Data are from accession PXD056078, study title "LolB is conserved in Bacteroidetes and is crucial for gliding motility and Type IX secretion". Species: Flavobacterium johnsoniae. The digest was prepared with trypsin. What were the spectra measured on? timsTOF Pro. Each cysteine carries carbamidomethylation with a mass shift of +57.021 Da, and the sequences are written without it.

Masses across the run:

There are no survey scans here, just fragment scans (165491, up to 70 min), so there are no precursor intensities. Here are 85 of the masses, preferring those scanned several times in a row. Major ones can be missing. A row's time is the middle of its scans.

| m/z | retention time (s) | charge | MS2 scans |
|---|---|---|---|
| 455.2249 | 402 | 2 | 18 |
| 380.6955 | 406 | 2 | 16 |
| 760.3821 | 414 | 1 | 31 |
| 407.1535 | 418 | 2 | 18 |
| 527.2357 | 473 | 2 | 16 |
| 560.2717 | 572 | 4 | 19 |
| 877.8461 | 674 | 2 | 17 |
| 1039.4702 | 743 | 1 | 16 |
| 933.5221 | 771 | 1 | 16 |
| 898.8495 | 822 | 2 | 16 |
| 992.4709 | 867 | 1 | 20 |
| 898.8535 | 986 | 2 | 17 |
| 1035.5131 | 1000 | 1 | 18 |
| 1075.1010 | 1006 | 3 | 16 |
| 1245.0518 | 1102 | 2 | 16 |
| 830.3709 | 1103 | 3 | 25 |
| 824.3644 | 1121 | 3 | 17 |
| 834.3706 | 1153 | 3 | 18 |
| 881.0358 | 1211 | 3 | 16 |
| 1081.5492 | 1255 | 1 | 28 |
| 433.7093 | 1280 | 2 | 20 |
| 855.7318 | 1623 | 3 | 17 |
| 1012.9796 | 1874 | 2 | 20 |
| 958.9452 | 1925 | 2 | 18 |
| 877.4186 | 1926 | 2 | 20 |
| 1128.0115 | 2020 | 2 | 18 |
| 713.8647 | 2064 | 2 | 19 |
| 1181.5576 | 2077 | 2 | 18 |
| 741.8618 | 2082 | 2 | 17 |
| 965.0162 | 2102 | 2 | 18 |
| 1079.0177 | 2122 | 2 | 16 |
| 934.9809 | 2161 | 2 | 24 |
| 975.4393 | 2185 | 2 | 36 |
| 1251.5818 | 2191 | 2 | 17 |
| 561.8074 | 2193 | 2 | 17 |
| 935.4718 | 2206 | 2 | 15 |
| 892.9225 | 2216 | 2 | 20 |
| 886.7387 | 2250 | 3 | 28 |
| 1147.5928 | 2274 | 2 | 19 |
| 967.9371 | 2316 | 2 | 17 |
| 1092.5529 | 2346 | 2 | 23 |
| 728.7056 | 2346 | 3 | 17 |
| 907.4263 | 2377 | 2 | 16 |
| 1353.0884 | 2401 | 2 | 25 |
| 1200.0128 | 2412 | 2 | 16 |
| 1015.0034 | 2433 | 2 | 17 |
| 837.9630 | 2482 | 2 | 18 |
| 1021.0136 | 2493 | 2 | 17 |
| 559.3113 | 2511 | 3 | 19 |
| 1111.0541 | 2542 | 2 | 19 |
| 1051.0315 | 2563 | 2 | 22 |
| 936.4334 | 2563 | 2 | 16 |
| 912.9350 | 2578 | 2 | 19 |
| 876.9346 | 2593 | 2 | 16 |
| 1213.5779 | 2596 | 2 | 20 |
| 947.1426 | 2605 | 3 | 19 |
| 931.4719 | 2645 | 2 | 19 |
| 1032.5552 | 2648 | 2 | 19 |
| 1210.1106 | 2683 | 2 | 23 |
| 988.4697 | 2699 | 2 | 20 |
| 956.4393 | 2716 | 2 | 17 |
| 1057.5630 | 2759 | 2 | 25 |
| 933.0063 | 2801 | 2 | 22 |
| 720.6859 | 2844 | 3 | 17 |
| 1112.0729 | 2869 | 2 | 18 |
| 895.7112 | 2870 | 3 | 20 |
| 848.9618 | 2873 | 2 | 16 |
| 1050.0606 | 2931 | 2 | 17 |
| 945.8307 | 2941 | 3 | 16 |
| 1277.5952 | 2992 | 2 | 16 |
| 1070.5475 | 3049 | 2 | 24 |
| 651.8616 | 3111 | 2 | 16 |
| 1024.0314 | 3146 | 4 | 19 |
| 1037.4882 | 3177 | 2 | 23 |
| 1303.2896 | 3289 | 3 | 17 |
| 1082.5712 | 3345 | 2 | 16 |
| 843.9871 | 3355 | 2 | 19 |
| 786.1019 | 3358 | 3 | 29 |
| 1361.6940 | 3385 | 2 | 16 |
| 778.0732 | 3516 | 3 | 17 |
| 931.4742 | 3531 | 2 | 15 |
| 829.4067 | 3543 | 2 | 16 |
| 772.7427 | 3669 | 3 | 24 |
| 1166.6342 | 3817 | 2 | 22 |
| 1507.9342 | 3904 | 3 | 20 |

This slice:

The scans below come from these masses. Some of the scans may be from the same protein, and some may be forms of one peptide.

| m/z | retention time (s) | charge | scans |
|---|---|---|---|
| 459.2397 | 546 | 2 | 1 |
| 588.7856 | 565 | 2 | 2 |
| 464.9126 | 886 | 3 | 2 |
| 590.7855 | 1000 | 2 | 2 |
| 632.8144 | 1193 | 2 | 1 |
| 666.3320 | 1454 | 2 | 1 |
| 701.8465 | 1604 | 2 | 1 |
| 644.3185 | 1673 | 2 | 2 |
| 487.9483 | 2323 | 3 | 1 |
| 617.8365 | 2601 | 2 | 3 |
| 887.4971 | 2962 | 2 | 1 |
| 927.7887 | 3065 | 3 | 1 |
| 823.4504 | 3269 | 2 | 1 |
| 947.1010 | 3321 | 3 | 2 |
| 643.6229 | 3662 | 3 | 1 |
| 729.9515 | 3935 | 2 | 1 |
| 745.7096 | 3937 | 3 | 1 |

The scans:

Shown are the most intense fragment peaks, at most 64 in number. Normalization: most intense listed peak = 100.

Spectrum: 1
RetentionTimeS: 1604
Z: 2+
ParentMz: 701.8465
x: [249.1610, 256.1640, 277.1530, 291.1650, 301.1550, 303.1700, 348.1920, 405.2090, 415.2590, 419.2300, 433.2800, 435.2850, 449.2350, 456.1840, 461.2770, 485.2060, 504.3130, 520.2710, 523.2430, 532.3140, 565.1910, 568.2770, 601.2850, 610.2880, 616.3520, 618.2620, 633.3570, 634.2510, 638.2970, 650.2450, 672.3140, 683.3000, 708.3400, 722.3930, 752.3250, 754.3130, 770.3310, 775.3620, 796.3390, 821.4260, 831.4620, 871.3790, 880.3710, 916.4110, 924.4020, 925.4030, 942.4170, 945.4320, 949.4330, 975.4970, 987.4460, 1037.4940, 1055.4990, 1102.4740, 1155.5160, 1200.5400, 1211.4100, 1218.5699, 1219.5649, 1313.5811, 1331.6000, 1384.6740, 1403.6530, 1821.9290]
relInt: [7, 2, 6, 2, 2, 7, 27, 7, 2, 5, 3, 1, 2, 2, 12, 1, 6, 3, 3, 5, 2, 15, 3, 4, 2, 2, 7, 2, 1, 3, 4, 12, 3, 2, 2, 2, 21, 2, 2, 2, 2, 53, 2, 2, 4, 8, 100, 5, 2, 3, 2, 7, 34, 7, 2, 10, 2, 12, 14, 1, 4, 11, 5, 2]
Putative peptide: AIYIATSDYNSGK
Confidence: almost certain
Also possible: none close
Protein: Phosphate acetyltransferase (SAMN05444388_10446, A0A1M5M4L0)
Fragment assignments:
y(3) 291.17
y(4) 405.21
y(5) 568.28
y(6) 683.30
y(7) 770.33
y(8) 871.38
y(9) 942.42
y(10) 1055.50
y(11) 1218.57
b(3) 348.19
b(4) 461.28
b(5) 532.31
b(6) 633.36
y(7)-H2O 752.33
y(9)-H2O 924.40
y(10)-H2O 1037.49
a(4) 433.28
IY-CO internal 249.16
IY internal 277.15
y(11) isotope 1219.56

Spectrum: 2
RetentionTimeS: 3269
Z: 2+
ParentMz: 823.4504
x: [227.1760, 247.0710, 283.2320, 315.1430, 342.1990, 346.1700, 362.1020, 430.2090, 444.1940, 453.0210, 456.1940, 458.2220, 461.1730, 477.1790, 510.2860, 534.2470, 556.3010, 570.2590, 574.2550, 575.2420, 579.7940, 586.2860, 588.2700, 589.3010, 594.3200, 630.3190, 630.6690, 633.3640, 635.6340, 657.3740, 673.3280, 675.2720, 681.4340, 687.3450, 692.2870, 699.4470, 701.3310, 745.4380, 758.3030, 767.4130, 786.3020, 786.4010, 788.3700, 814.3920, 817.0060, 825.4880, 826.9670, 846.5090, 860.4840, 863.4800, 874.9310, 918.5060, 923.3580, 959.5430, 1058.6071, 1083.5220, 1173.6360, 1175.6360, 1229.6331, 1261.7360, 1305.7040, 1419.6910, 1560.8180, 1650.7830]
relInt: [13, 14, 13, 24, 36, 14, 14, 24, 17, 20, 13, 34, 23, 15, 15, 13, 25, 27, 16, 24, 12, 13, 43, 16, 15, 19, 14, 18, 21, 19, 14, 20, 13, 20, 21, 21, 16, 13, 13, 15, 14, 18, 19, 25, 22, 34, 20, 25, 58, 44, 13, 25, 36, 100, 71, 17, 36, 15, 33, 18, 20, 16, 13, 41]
Putative peptide: LLDMDVVDISIIGDK
Confidence: highly likely
Also possible: none close
Protein: Phosphate acetyltransferase (SAMN05444388_10446, A0A1M5M4L0)
Fragment assignments:
y(7) 745.44
y(8) 860.48
y(9) 959.54
y(10) 1058.61
y(11) 1173.64
y(13) 1419.69
b(2) 227.18
b(3) 342.20
b(5) 588.27
b(6) 687.35
b(7) 786.40
b(5)-H2O 570.26
b(10)-H2O 1083.52
DMD internal 362.10
DMDV internal 461.17

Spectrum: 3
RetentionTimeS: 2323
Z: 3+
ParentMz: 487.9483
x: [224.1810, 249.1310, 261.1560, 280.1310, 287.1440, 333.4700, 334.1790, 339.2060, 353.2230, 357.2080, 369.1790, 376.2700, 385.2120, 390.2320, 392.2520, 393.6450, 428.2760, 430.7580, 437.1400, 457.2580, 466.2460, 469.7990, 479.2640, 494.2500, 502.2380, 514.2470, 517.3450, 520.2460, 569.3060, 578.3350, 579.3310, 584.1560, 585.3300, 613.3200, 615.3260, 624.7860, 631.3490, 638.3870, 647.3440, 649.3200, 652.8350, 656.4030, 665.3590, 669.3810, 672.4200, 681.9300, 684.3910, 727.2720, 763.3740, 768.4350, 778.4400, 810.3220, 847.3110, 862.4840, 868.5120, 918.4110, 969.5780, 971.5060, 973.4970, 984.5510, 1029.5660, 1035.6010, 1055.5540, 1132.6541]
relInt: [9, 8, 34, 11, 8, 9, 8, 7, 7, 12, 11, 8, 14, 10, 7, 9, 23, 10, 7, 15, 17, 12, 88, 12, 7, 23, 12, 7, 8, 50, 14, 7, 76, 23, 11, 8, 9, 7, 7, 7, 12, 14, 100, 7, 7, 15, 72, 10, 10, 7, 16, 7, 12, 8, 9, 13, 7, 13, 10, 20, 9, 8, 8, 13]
Putative peptide: VKEVEVLSVFANK
Confidence: almost certain
Also possible: none close
Protein: Phosphate acetyltransferase (SAMN05444388_10446, A0A1M5M4L0)
Fragment assignments:
y(2) 261.16
y(4) 479.26
y(5) 578.34
y(6) 665.36
y(7) 778.44
b(3) 357.21
b(5) 585.33
b(6) 684.39
y(6)-H2O 647.34
b(3)-H2O 339.21
b(7)-H2O 2+ 390.23

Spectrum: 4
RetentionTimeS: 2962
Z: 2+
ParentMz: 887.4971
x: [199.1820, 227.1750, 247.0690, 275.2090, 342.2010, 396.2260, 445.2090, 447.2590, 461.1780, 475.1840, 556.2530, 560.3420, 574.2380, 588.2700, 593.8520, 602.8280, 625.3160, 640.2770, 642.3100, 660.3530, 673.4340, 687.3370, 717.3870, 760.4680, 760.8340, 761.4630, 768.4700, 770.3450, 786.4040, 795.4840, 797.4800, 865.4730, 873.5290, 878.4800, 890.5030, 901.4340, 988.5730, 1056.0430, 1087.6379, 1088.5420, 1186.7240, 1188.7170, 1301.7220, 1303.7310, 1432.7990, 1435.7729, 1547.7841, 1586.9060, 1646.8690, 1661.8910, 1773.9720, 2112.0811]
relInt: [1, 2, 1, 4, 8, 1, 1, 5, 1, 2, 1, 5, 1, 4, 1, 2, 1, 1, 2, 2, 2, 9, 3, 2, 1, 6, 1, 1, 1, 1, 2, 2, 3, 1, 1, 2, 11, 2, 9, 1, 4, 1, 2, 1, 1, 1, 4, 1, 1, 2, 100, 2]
Against scan 2, this peptide measures about 128.09 Da heavier. Recurring here: that scan's b(2), b(3), b(5), b(6) and b(7). Shifted by that mass: that scan's y(7) to 873.53 (y(8) here), y(8) to 988.57 (y(9) here), y(9) to 1087.64 (y(10) here), y(10) to 1186.72 (y(11) here), y(11) to 1301.72 (y(12) here).
Putative peptide: LLDMDVVDISIIGDKK
Confidence: highly likely
Also possible: none close
Protein: Phosphate acetyltransferase (SAMN05444388_10446, A0A1M5M4L0)
Fragment assignments:
y(2) 275.21
y(4) 447.26
y(5) 560.34
y(6) 673.43
y(7) 760.47
y(8) 873.53
y(9) 988.57
y(10) 1087.64
y(11) 1186.72
y(11) 2+ 593.85
y(12) 1301.72
y(13) 1432.80
y(14) 1547.78
b(2) 227.18
b(3) 342.20
b(5) 588.27
b(6) 687.34
b(7) 786.40
b(8) 901.43
a(2) 199.18
p-H2O 2+ 878.48
p 1773.97
MDVV internal 445.21
LDMD internal 475.18

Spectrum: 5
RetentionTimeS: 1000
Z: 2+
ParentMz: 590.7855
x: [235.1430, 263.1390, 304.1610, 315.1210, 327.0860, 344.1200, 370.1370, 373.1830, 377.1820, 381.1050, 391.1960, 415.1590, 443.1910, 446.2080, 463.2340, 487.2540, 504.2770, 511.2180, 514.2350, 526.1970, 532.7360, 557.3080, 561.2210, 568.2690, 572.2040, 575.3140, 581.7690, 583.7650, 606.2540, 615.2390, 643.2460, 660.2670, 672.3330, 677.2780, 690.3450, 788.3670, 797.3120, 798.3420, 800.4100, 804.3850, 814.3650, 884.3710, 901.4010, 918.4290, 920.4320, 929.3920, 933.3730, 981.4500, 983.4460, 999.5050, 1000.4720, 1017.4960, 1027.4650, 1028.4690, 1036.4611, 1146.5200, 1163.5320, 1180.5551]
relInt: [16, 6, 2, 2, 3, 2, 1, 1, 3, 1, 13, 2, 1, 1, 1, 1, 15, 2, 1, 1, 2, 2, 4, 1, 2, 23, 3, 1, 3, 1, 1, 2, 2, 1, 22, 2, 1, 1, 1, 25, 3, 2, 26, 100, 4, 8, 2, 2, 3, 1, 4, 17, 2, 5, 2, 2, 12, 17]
Putative peptide: YVNNDALSER
Confidence: almost certain
Also possible: none close
Protein: Phosphate acetyltransferase (SAMN05444388_10446, A0A1M5M4L0)
Fragment assignments:
y(2) 304.16
y(3) 391.20
y(4) 504.28
y(5) 575.31
y(6) 690.35
y(7) 804.39
y(8) 918.43
y(9) 1017.50
b(2) 263.14
b(3) 377.18
b(5) 606.25
y(3)-H2O 373.18
y(4)-NH3 487.25
y(5)-H2O 557.31
y(6)-H2O 672.33
y(8)-NH3 901.40
y(9)-NH3 1000.47
b(6)-NH3 660.27
a(2) 235.14
p 1180.56
NND internal 344.12
NNDA internal 415.16
VNND internal 443.19

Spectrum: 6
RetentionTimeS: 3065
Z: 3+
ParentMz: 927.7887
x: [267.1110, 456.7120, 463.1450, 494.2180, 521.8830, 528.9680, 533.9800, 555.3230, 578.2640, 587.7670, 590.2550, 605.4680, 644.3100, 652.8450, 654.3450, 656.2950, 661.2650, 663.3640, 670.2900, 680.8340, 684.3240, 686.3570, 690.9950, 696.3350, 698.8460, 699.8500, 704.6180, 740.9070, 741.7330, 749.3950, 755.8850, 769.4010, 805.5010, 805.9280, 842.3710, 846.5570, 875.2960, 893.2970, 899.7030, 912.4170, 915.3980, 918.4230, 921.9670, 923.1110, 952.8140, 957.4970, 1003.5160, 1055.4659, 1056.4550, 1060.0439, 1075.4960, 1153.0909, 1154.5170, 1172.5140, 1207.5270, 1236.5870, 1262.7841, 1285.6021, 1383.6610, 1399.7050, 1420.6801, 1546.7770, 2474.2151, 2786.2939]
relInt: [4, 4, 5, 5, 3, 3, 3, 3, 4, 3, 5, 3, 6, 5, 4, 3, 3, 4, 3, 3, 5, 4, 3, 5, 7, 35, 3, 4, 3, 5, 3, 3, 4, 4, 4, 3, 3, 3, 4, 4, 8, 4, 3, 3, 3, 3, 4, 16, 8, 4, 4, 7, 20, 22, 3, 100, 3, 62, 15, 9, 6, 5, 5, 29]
Putative peptide: MPDSEVAGQASVLIFPDLNTGNNTYK
Confidence: about even
Also possible: none close
Protein: Phosphate acetyltransferase (SAMN05444388_10446, A0A1M5M4L0), if the peptide is right
Fragment assignments:
y(6) 696.34
y(11) 1236.59
y(12) 1383.66
b(9) 915.40
b(12) 1172.51
b(13) 1285.60
b(11)-H2O 1055.47
b(12)-H2O 1154.52

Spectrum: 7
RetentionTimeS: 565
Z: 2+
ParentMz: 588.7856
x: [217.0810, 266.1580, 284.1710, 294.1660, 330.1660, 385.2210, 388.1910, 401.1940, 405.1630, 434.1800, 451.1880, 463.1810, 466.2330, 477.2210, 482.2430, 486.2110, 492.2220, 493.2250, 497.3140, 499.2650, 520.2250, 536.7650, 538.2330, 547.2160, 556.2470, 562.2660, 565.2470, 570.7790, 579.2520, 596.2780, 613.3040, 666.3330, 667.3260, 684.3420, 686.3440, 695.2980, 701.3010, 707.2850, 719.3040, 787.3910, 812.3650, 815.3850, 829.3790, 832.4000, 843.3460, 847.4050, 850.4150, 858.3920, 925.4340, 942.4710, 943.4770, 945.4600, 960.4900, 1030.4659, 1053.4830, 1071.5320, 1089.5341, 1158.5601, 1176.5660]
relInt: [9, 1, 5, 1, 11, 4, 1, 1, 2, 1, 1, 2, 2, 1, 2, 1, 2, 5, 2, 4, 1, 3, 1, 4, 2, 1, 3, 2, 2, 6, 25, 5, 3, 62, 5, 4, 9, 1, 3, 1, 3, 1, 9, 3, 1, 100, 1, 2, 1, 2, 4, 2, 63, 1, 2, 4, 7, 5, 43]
Putative peptide: SEIYANNTHK
Confidence: almost certain
Also possible: none close
Protein: Phosphate acetyltransferase (SAMN05444388_10446, A0A1M5M4L0)
Fragment assignments:
y(2) 284.17
y(3) 385.22
y(4) 499.27
y(5) 613.30
y(6) 684.34
y(7) 847.41
y(8) 960.49
y(9) 1089.53
b(2) 217.08
b(3) 330.17
b(4) 493.23
b(9) 1030.47
y(4)-NH3 482.24
y(5)-NH3 596.28
y(6)-H2O 666.33
y(8)-H2O 942.47
y(9)-H2O 1071.53
p 1176.57

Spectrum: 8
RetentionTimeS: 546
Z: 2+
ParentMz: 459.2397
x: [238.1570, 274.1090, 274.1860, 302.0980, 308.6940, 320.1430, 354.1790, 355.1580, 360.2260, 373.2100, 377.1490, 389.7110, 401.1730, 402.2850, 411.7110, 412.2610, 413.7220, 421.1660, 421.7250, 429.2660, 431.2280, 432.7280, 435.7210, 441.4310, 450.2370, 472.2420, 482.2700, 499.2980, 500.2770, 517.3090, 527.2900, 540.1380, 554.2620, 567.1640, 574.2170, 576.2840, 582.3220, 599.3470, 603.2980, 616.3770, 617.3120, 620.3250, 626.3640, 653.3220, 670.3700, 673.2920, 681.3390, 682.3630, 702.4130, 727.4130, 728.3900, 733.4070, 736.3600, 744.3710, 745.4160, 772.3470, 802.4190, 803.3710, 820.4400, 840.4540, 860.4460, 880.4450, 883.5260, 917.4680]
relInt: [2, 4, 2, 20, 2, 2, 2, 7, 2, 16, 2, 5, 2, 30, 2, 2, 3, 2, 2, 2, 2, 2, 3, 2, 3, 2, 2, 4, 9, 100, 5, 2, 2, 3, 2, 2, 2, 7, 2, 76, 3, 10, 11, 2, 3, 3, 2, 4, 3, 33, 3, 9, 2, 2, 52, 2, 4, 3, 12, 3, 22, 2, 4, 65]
Putative peptide: GDEVDKVR
Confidence: almost certain
Also possible: none close
Protein: Phosphate acetyltransferase (SAMN05444388_10446, A0A1M5M4L0)
Fragment assignments:
y(2) 274.19
y(3) 402.29
y(4) 517.31
y(5) 616.38
y(5) 2+ 308.69
y(6) 745.42
y(6) 2+ 373.21
y(7) 860.45
b(3) 302.10
b(4) 401.17
y(4)-H2O 499.30
y(4)-NH3 500.28
y(5)-NH3 599.35
y(6)-H2O 727.41
y(6)-NH3 728.39
y(7)-H2O 2+ 421.73
p-H2O 2+ 450.24
p 917.47
EVDK internal 472.24

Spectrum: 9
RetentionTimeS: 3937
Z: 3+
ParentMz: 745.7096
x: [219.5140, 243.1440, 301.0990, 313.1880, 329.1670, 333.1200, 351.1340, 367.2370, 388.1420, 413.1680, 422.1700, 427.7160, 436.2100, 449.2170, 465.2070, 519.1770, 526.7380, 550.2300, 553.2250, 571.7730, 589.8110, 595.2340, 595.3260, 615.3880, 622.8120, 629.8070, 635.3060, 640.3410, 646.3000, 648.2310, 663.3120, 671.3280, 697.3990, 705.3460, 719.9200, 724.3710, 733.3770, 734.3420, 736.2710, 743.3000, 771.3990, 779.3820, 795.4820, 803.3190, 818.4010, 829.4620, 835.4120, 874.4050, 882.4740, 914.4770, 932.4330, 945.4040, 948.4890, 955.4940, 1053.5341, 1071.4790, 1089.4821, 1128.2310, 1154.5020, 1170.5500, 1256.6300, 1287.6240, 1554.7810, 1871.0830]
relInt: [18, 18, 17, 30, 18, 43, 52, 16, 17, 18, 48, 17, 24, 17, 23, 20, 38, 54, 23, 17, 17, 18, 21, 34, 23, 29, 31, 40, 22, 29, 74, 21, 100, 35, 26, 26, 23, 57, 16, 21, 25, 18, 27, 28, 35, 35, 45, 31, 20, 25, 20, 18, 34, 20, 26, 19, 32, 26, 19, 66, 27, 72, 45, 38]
Putative peptide: GCTVDDIINTVVITAIQAQGM(ox)
Confidence: almost certain
Also possible: none close
Protein: Phosphate acetyltransferase (SAMN05444388_10446, A0A1M5M4L0)
Fragment assignments:
y(3) 351.13
y(4) 422.17
y(5) 550.23
y(6) 663.31
y(7) 734.34
y(8) 835.41
y(9) 948.49
b(6) 648.23
b(8) 874.41
b(10) 1089.48
b(12) 1287.62
y(8)-CH4SO 771.40
b(3)-H2O 301.10
b(7)-H2O 743.30
b(10)-H2O 1071.48
b(11)-H2O 1170.55
b(15)-H2O 1554.78
p-CH4SO 3+ 724.37
AIQ internal 313.19

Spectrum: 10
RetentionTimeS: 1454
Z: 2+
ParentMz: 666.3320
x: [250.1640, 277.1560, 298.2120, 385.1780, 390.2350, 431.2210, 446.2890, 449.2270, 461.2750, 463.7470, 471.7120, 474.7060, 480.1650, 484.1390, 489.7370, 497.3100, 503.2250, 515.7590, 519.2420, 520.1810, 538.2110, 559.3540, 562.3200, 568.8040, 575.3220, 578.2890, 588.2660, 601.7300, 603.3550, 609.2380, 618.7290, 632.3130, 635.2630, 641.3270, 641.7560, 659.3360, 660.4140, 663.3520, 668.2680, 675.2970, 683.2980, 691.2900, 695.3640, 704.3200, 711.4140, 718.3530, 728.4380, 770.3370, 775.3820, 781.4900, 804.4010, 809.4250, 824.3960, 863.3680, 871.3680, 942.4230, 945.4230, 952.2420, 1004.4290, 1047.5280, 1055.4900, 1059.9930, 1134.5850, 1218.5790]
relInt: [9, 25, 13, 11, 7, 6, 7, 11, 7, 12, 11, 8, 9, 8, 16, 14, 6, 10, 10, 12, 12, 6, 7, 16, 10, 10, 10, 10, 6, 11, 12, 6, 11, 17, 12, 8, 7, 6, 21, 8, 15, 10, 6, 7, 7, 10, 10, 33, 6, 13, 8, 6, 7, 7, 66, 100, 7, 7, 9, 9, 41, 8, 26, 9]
Compared with scan 1, the neutral mass is about 71.03 Da lighter. Shared peaks include that scan's y(6), y(7), y(8), y(9), y(10) and y(11). Shifted by that mass: scan 1's b(3) to 277.16 (b(2) here), b(5) to 461.28 (b(4) here), b(6) to 562.32 (b(5) here).
Putative peptide: IYIATSDYNSGK
Confidence: almost certain
Also possible: none close
Protein: Phosphate acetyltransferase (SAMN05444388_10446, A0A1M5M4L0)
Fragment assignments:
y(6) 683.30
y(7) 770.34
y(8) 871.37
y(9) 942.42
y(9) 2+ 471.71
y(10) 1055.49
y(11) 1218.58
b(2) 277.16
b(3) 390.24
b(4) 461.28
b(5) 562.32
y(10)-H2O 2+ 519.24

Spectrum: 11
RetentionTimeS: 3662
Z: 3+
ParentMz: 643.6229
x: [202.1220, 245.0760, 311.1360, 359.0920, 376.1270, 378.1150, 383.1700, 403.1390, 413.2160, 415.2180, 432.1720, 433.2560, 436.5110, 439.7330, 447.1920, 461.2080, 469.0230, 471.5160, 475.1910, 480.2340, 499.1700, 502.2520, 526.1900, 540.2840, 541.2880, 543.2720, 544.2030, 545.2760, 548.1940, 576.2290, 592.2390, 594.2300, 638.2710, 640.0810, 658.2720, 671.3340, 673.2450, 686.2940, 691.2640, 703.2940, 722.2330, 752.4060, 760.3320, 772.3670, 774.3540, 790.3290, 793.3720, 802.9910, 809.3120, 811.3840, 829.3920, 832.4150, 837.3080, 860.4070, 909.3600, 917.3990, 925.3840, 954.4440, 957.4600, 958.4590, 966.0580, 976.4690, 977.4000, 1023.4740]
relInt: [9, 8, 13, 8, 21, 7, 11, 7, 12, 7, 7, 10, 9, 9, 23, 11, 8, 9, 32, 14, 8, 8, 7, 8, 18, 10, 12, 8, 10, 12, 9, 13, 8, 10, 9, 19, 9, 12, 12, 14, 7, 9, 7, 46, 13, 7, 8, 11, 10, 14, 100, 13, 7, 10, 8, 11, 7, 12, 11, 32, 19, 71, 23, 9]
Putative peptide: DLMEDVSYFGTMMVYK
Confidence: highly likely
Also possible: none close
Protein: Phosphate acetyltransferase (SAMN05444388_10446, A0A1M5M4L0)
Fragment assignments:
y(4) 540.28
y(5) 671.33
y(6) 772.37
y(7) 829.39
y(8) 976.47
b(6) 703.29
b(7) 790.33
y(7)-H2O 811.38
y(8)-H2O 958.46

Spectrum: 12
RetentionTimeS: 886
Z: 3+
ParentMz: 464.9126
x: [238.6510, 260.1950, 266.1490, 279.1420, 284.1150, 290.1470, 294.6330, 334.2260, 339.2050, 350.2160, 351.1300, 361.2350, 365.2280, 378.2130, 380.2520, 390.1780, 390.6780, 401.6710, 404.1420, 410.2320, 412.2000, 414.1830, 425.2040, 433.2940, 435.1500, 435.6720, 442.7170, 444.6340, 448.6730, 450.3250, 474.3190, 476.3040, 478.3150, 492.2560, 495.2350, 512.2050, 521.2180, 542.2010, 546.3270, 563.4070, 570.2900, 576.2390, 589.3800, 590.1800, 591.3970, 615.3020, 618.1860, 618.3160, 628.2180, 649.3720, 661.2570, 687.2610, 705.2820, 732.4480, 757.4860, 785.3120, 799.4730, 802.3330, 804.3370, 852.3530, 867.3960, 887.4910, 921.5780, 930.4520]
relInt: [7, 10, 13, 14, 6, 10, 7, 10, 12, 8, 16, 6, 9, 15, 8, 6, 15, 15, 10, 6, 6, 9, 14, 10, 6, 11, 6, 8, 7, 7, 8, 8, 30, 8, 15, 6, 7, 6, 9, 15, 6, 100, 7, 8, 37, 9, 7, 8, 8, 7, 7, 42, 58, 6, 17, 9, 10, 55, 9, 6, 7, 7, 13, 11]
Putative peptide: KHIVLPEGNDDR
Confidence: highly likely
Also possible: none close
Protein: Phosphate acetyltransferase (SAMN05444388_10446, A0A1M5M4L0)
Fragment assignments:
y(2) 290.15
y(5) 576.24
y(6) 705.28
y(7) 802.33
y(7) 2+ 401.67
b(4) 478.32
b(5) 591.40
y(7)-NH3 785.31
b(3)-H2O 361.24
a(5) 563.41
PEGNDD internal 628.22

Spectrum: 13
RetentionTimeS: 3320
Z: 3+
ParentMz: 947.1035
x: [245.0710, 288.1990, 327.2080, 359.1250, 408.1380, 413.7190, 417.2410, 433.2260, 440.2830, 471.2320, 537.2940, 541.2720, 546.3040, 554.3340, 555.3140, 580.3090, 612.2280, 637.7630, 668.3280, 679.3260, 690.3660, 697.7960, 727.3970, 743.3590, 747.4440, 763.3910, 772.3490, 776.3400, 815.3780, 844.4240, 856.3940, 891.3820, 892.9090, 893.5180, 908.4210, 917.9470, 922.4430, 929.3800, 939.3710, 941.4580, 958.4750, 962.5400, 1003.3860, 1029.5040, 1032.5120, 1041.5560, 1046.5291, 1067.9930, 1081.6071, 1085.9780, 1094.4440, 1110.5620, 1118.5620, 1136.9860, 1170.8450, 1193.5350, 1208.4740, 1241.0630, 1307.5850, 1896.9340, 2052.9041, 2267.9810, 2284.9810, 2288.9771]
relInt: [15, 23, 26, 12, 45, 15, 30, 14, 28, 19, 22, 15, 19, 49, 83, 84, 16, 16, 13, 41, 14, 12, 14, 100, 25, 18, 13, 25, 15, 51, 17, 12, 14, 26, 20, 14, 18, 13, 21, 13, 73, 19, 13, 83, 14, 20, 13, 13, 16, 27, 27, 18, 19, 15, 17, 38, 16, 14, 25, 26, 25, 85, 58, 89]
Putative peptide: VNIINPIESEMYEDYANTYYELR
Confidence: almost certain
Also possible: none close
Protein: Phosphate acetyltransferase (SAMN05444388_10446, A0A1M5M4L0)
Fragment assignments:
y(2) 288.20
y(3) 417.24
y(4) 580.31
y(5) 743.36
y(6) 844.42
y(7) 958.48
y(8) 1029.50
y(10) 1307.59
b(3) 327.21
b(4) 440.28
b(5) 554.33
b(8) 893.52
y(17)-H2O 2+ 1085.98
y(18)-H2O 2267.98
b(5)-NH3 537.29
b(7)-NH3 747.44
b(9)-H2O 962.54
YED internal 408.14

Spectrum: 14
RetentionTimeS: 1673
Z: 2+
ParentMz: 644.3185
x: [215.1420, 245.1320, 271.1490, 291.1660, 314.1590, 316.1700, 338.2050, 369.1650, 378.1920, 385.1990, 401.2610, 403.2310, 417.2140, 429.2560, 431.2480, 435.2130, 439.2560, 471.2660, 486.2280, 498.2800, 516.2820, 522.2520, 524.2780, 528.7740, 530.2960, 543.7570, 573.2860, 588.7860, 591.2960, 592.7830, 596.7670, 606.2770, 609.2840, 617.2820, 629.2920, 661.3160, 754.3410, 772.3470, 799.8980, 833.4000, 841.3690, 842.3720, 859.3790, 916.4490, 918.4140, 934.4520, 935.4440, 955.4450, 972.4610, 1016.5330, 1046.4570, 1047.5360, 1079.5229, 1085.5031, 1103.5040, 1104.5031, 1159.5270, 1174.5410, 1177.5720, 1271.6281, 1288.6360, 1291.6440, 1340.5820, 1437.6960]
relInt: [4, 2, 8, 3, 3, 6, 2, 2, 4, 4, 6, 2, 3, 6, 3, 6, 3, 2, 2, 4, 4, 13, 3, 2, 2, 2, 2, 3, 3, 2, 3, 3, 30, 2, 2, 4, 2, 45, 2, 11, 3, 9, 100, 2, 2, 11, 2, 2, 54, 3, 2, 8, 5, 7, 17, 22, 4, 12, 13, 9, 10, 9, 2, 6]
Putative peptide: IAMLSYSSGSSGK
Confidence: almost certain
Also possible: none close
Protein: Phosphate acetyltransferase (SAMN05444388_10446, A0A1M5M4L0)
Fragment assignments:
y(3) 291.17
y(6) 522.25
y(7) 609.28
y(8) 772.35
y(9) 859.38
y(10) 972.46
y(11) 1103.50
y(12) 1174.54
b(3) 316.17
b(4) 429.26
b(5) 516.28
y(8)-H2O 754.34
y(9)-H2O 841.37
y(10)-NH3 955.45
y(11)-H2O 1085.50
a(4) 401.26
ML internal 245.13
y(11) isotope 1104.50

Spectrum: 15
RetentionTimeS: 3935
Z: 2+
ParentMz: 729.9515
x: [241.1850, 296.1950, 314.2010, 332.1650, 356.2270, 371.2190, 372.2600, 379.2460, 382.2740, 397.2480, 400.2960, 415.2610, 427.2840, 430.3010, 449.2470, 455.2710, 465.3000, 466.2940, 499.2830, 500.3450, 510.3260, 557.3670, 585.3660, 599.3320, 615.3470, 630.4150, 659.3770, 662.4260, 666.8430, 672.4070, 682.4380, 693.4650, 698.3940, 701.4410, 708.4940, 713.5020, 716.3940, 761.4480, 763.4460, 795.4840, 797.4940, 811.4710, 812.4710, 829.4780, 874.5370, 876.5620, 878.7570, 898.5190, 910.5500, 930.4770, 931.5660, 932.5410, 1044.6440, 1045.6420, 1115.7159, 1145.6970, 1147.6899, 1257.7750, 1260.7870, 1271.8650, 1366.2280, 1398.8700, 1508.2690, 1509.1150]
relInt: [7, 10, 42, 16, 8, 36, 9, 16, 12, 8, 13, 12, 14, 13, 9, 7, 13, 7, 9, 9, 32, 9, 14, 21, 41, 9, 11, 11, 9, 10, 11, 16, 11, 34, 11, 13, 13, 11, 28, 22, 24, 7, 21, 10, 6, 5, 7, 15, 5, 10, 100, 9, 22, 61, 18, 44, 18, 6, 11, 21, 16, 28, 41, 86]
Putative peptide: SIITLGLMSILIGK
Confidence: almost certain
Also possible: none close
Protein: Phosphate acetyltransferase (SAMN05444388_10446, A0A1M5M4L0)
Fragment assignments:
y(4) 430.30
y(6) 630.42
y(7) 761.45
y(8) 874.54
y(9) 931.57
y(9) 2+ 466.29
y(10) 1044.64
y(11) 1145.70
b(4) 415.26
b(6) 585.37
b(8) 829.48
b(3)-H2O 296.20
b(4)-H2O 397.25
b(5)-H2O 510.33
b(8)-H2O 811.47
b(9)-H2O 898.52
a(6) 557.37
LMS internal 332.17

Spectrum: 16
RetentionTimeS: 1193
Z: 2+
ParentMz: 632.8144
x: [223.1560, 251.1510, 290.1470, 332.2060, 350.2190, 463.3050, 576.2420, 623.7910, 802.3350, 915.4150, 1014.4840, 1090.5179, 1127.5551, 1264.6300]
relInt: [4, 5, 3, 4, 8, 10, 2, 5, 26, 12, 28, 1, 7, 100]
Compared with scan 12, the neutral mass is about 128.10 Da lighter. Recurring here: that scan's y(2), y(5) and y(7). Shifted by that mass: that scan's b(4) to 350.22 (b(3) here), b(5) to 463.31 (b(4) here).
Putative peptide: HIVLPEGNDDR
Confidence: almost certain
Also possible: none close
Protein: Phosphate acetyltransferase (SAMN05444388_10446, A0A1M5M4L0)
Fragment assignments:
y(2) 290.15
y(5) 576.24
y(7) 802.34
y(8) 915.42
y(9) 1014.48
b(2) 251.15
b(3) 350.22
b(4) 463.31
b(10) 1090.52
b(3)-H2O 332.21
a(2) 223.16
p 1264.63

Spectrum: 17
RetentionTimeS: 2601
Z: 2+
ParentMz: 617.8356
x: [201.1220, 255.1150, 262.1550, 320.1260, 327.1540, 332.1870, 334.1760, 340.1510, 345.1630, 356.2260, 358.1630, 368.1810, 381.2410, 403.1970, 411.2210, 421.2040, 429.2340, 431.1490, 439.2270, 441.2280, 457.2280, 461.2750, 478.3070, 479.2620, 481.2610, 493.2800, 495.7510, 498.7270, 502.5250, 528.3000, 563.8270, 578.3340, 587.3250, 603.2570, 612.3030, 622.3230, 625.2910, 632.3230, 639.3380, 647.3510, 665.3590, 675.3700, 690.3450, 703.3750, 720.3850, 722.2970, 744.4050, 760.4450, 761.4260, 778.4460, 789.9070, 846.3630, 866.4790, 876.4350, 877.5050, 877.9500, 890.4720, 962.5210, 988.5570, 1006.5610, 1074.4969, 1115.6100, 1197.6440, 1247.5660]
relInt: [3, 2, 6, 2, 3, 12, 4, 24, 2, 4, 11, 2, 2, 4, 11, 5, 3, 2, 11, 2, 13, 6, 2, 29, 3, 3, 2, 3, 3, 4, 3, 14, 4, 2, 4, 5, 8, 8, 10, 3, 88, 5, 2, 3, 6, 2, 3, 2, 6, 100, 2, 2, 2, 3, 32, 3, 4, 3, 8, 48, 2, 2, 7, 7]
Compared with scan 3, this peptide measures about 227.17 Da lighter. The peaks in common include scan 3's y(4), y(5), y(6) and y(7). Moved by the same mass: scan 3's b(5) to 358.16 (b(3) here), b(6) to 457.23 (b(4) here).
Putative peptide: EVEVLSVFANK
Confidence: almost certain
Also possible: none close
Protein: Phosphate acetyltransferase (SAMN05444388_10446, A0A1M5M4L0)
Fragment assignments:
y(3) 332.19
y(4) 479.26
y(5) 578.33
y(6) 665.36
y(7) 778.45
y(8) 877.51
y(9) 1006.56
b(3) 358.16
b(4) 457.23
y(6)-H2O 647.35
y(7)-H2O 760.45
y(7)-NH3 761.43
y(9)-H2O 988.56
b(3)-H2O 340.15
b(4)-H2O 439.23
b(6)-H2O 639.34
a(2) 201.12
a(4) 429.23
SVF internal 334.18

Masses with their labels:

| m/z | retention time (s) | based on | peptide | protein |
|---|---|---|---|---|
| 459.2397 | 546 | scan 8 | GDEVDKVR | Phosphate acetyltransferase (A0A1M5M4L0) |
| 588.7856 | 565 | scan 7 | SEIYANNTHK | Phosphate acetyltransferase (A0A1M5M4L0) |
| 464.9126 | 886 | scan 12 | KHIVLPEGNDDR | Phosphate acetyltransferase (A0A1M5M4L0) |
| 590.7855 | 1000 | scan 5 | YVNNDALSER | Phosphate acetyltransferase (A0A1M5M4L0) |
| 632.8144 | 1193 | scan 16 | HIVLPEGNDDR | Phosphate acetyltransferase (A0A1M5M4L0) |
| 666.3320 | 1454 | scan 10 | IYIATSDYNSGK | Phosphate acetyltransferase (A0A1M5M4L0) |
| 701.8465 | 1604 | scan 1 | AIYIATSDYNSGK | Phosphate acetyltransferase (A0A1M5M4L0) |
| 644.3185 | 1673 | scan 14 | IAMLSYSSGSSGK | Phosphate acetyltransferase (A0A1M5M4L0) |
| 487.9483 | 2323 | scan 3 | VKEVEVLSVFANK | Phosphate acetyltransferase (A0A1M5M4L0) |
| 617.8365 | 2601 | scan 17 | EVEVLSVFANK | Phosphate acetyltransferase (A0A1M5M4L0) |
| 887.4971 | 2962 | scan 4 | LLDMDVVDISIIGDKK | Phosphate acetyltransferase (A0A1M5M4L0) |
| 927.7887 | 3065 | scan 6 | MPDSEVAGQASVLIFPDLNTGNNTYK (uncertain) | Phosphate acetyltransferase (A0A1M5M4L0), if the peptide is right |
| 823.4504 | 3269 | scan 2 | LLDMDVVDISIIGDK | Phosphate acetyltransferase (A0A1M5M4L0) |
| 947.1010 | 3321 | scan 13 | VNIINPIESEMYEDYANTYYELR | Phosphate acetyltransferase (A0A1M5M4L0) |
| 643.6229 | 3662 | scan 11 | DLMEDVSYFGTMMVYK | Phosphate acetyltransferase (A0A1M5M4L0) |
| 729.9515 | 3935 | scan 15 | SIITLGLMSILIGK | Phosphate acetyltransferase (A0A1M5M4L0) |
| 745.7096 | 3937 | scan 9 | GCTVDDIINTVVITAIQAQGM(ox) | Phosphate acetyltransferase (A0A1M5M4L0) |

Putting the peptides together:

- Scans 1, 2, 3, 4, 5, 7, 8, 9, 10, 11, 12, 13, 14, 15, 16 and 17: 16 peptides of Phosphate acetyltransferase (SAMN05444388_10446, A0A1M5M4L0). These scans cover residues 4-30, 164-176, 330-339, 350-359, 386-397, 405-420, 438-460, 472-487, 570-590 and 677-697 of its 697 residues. Scan 6 may belong here too.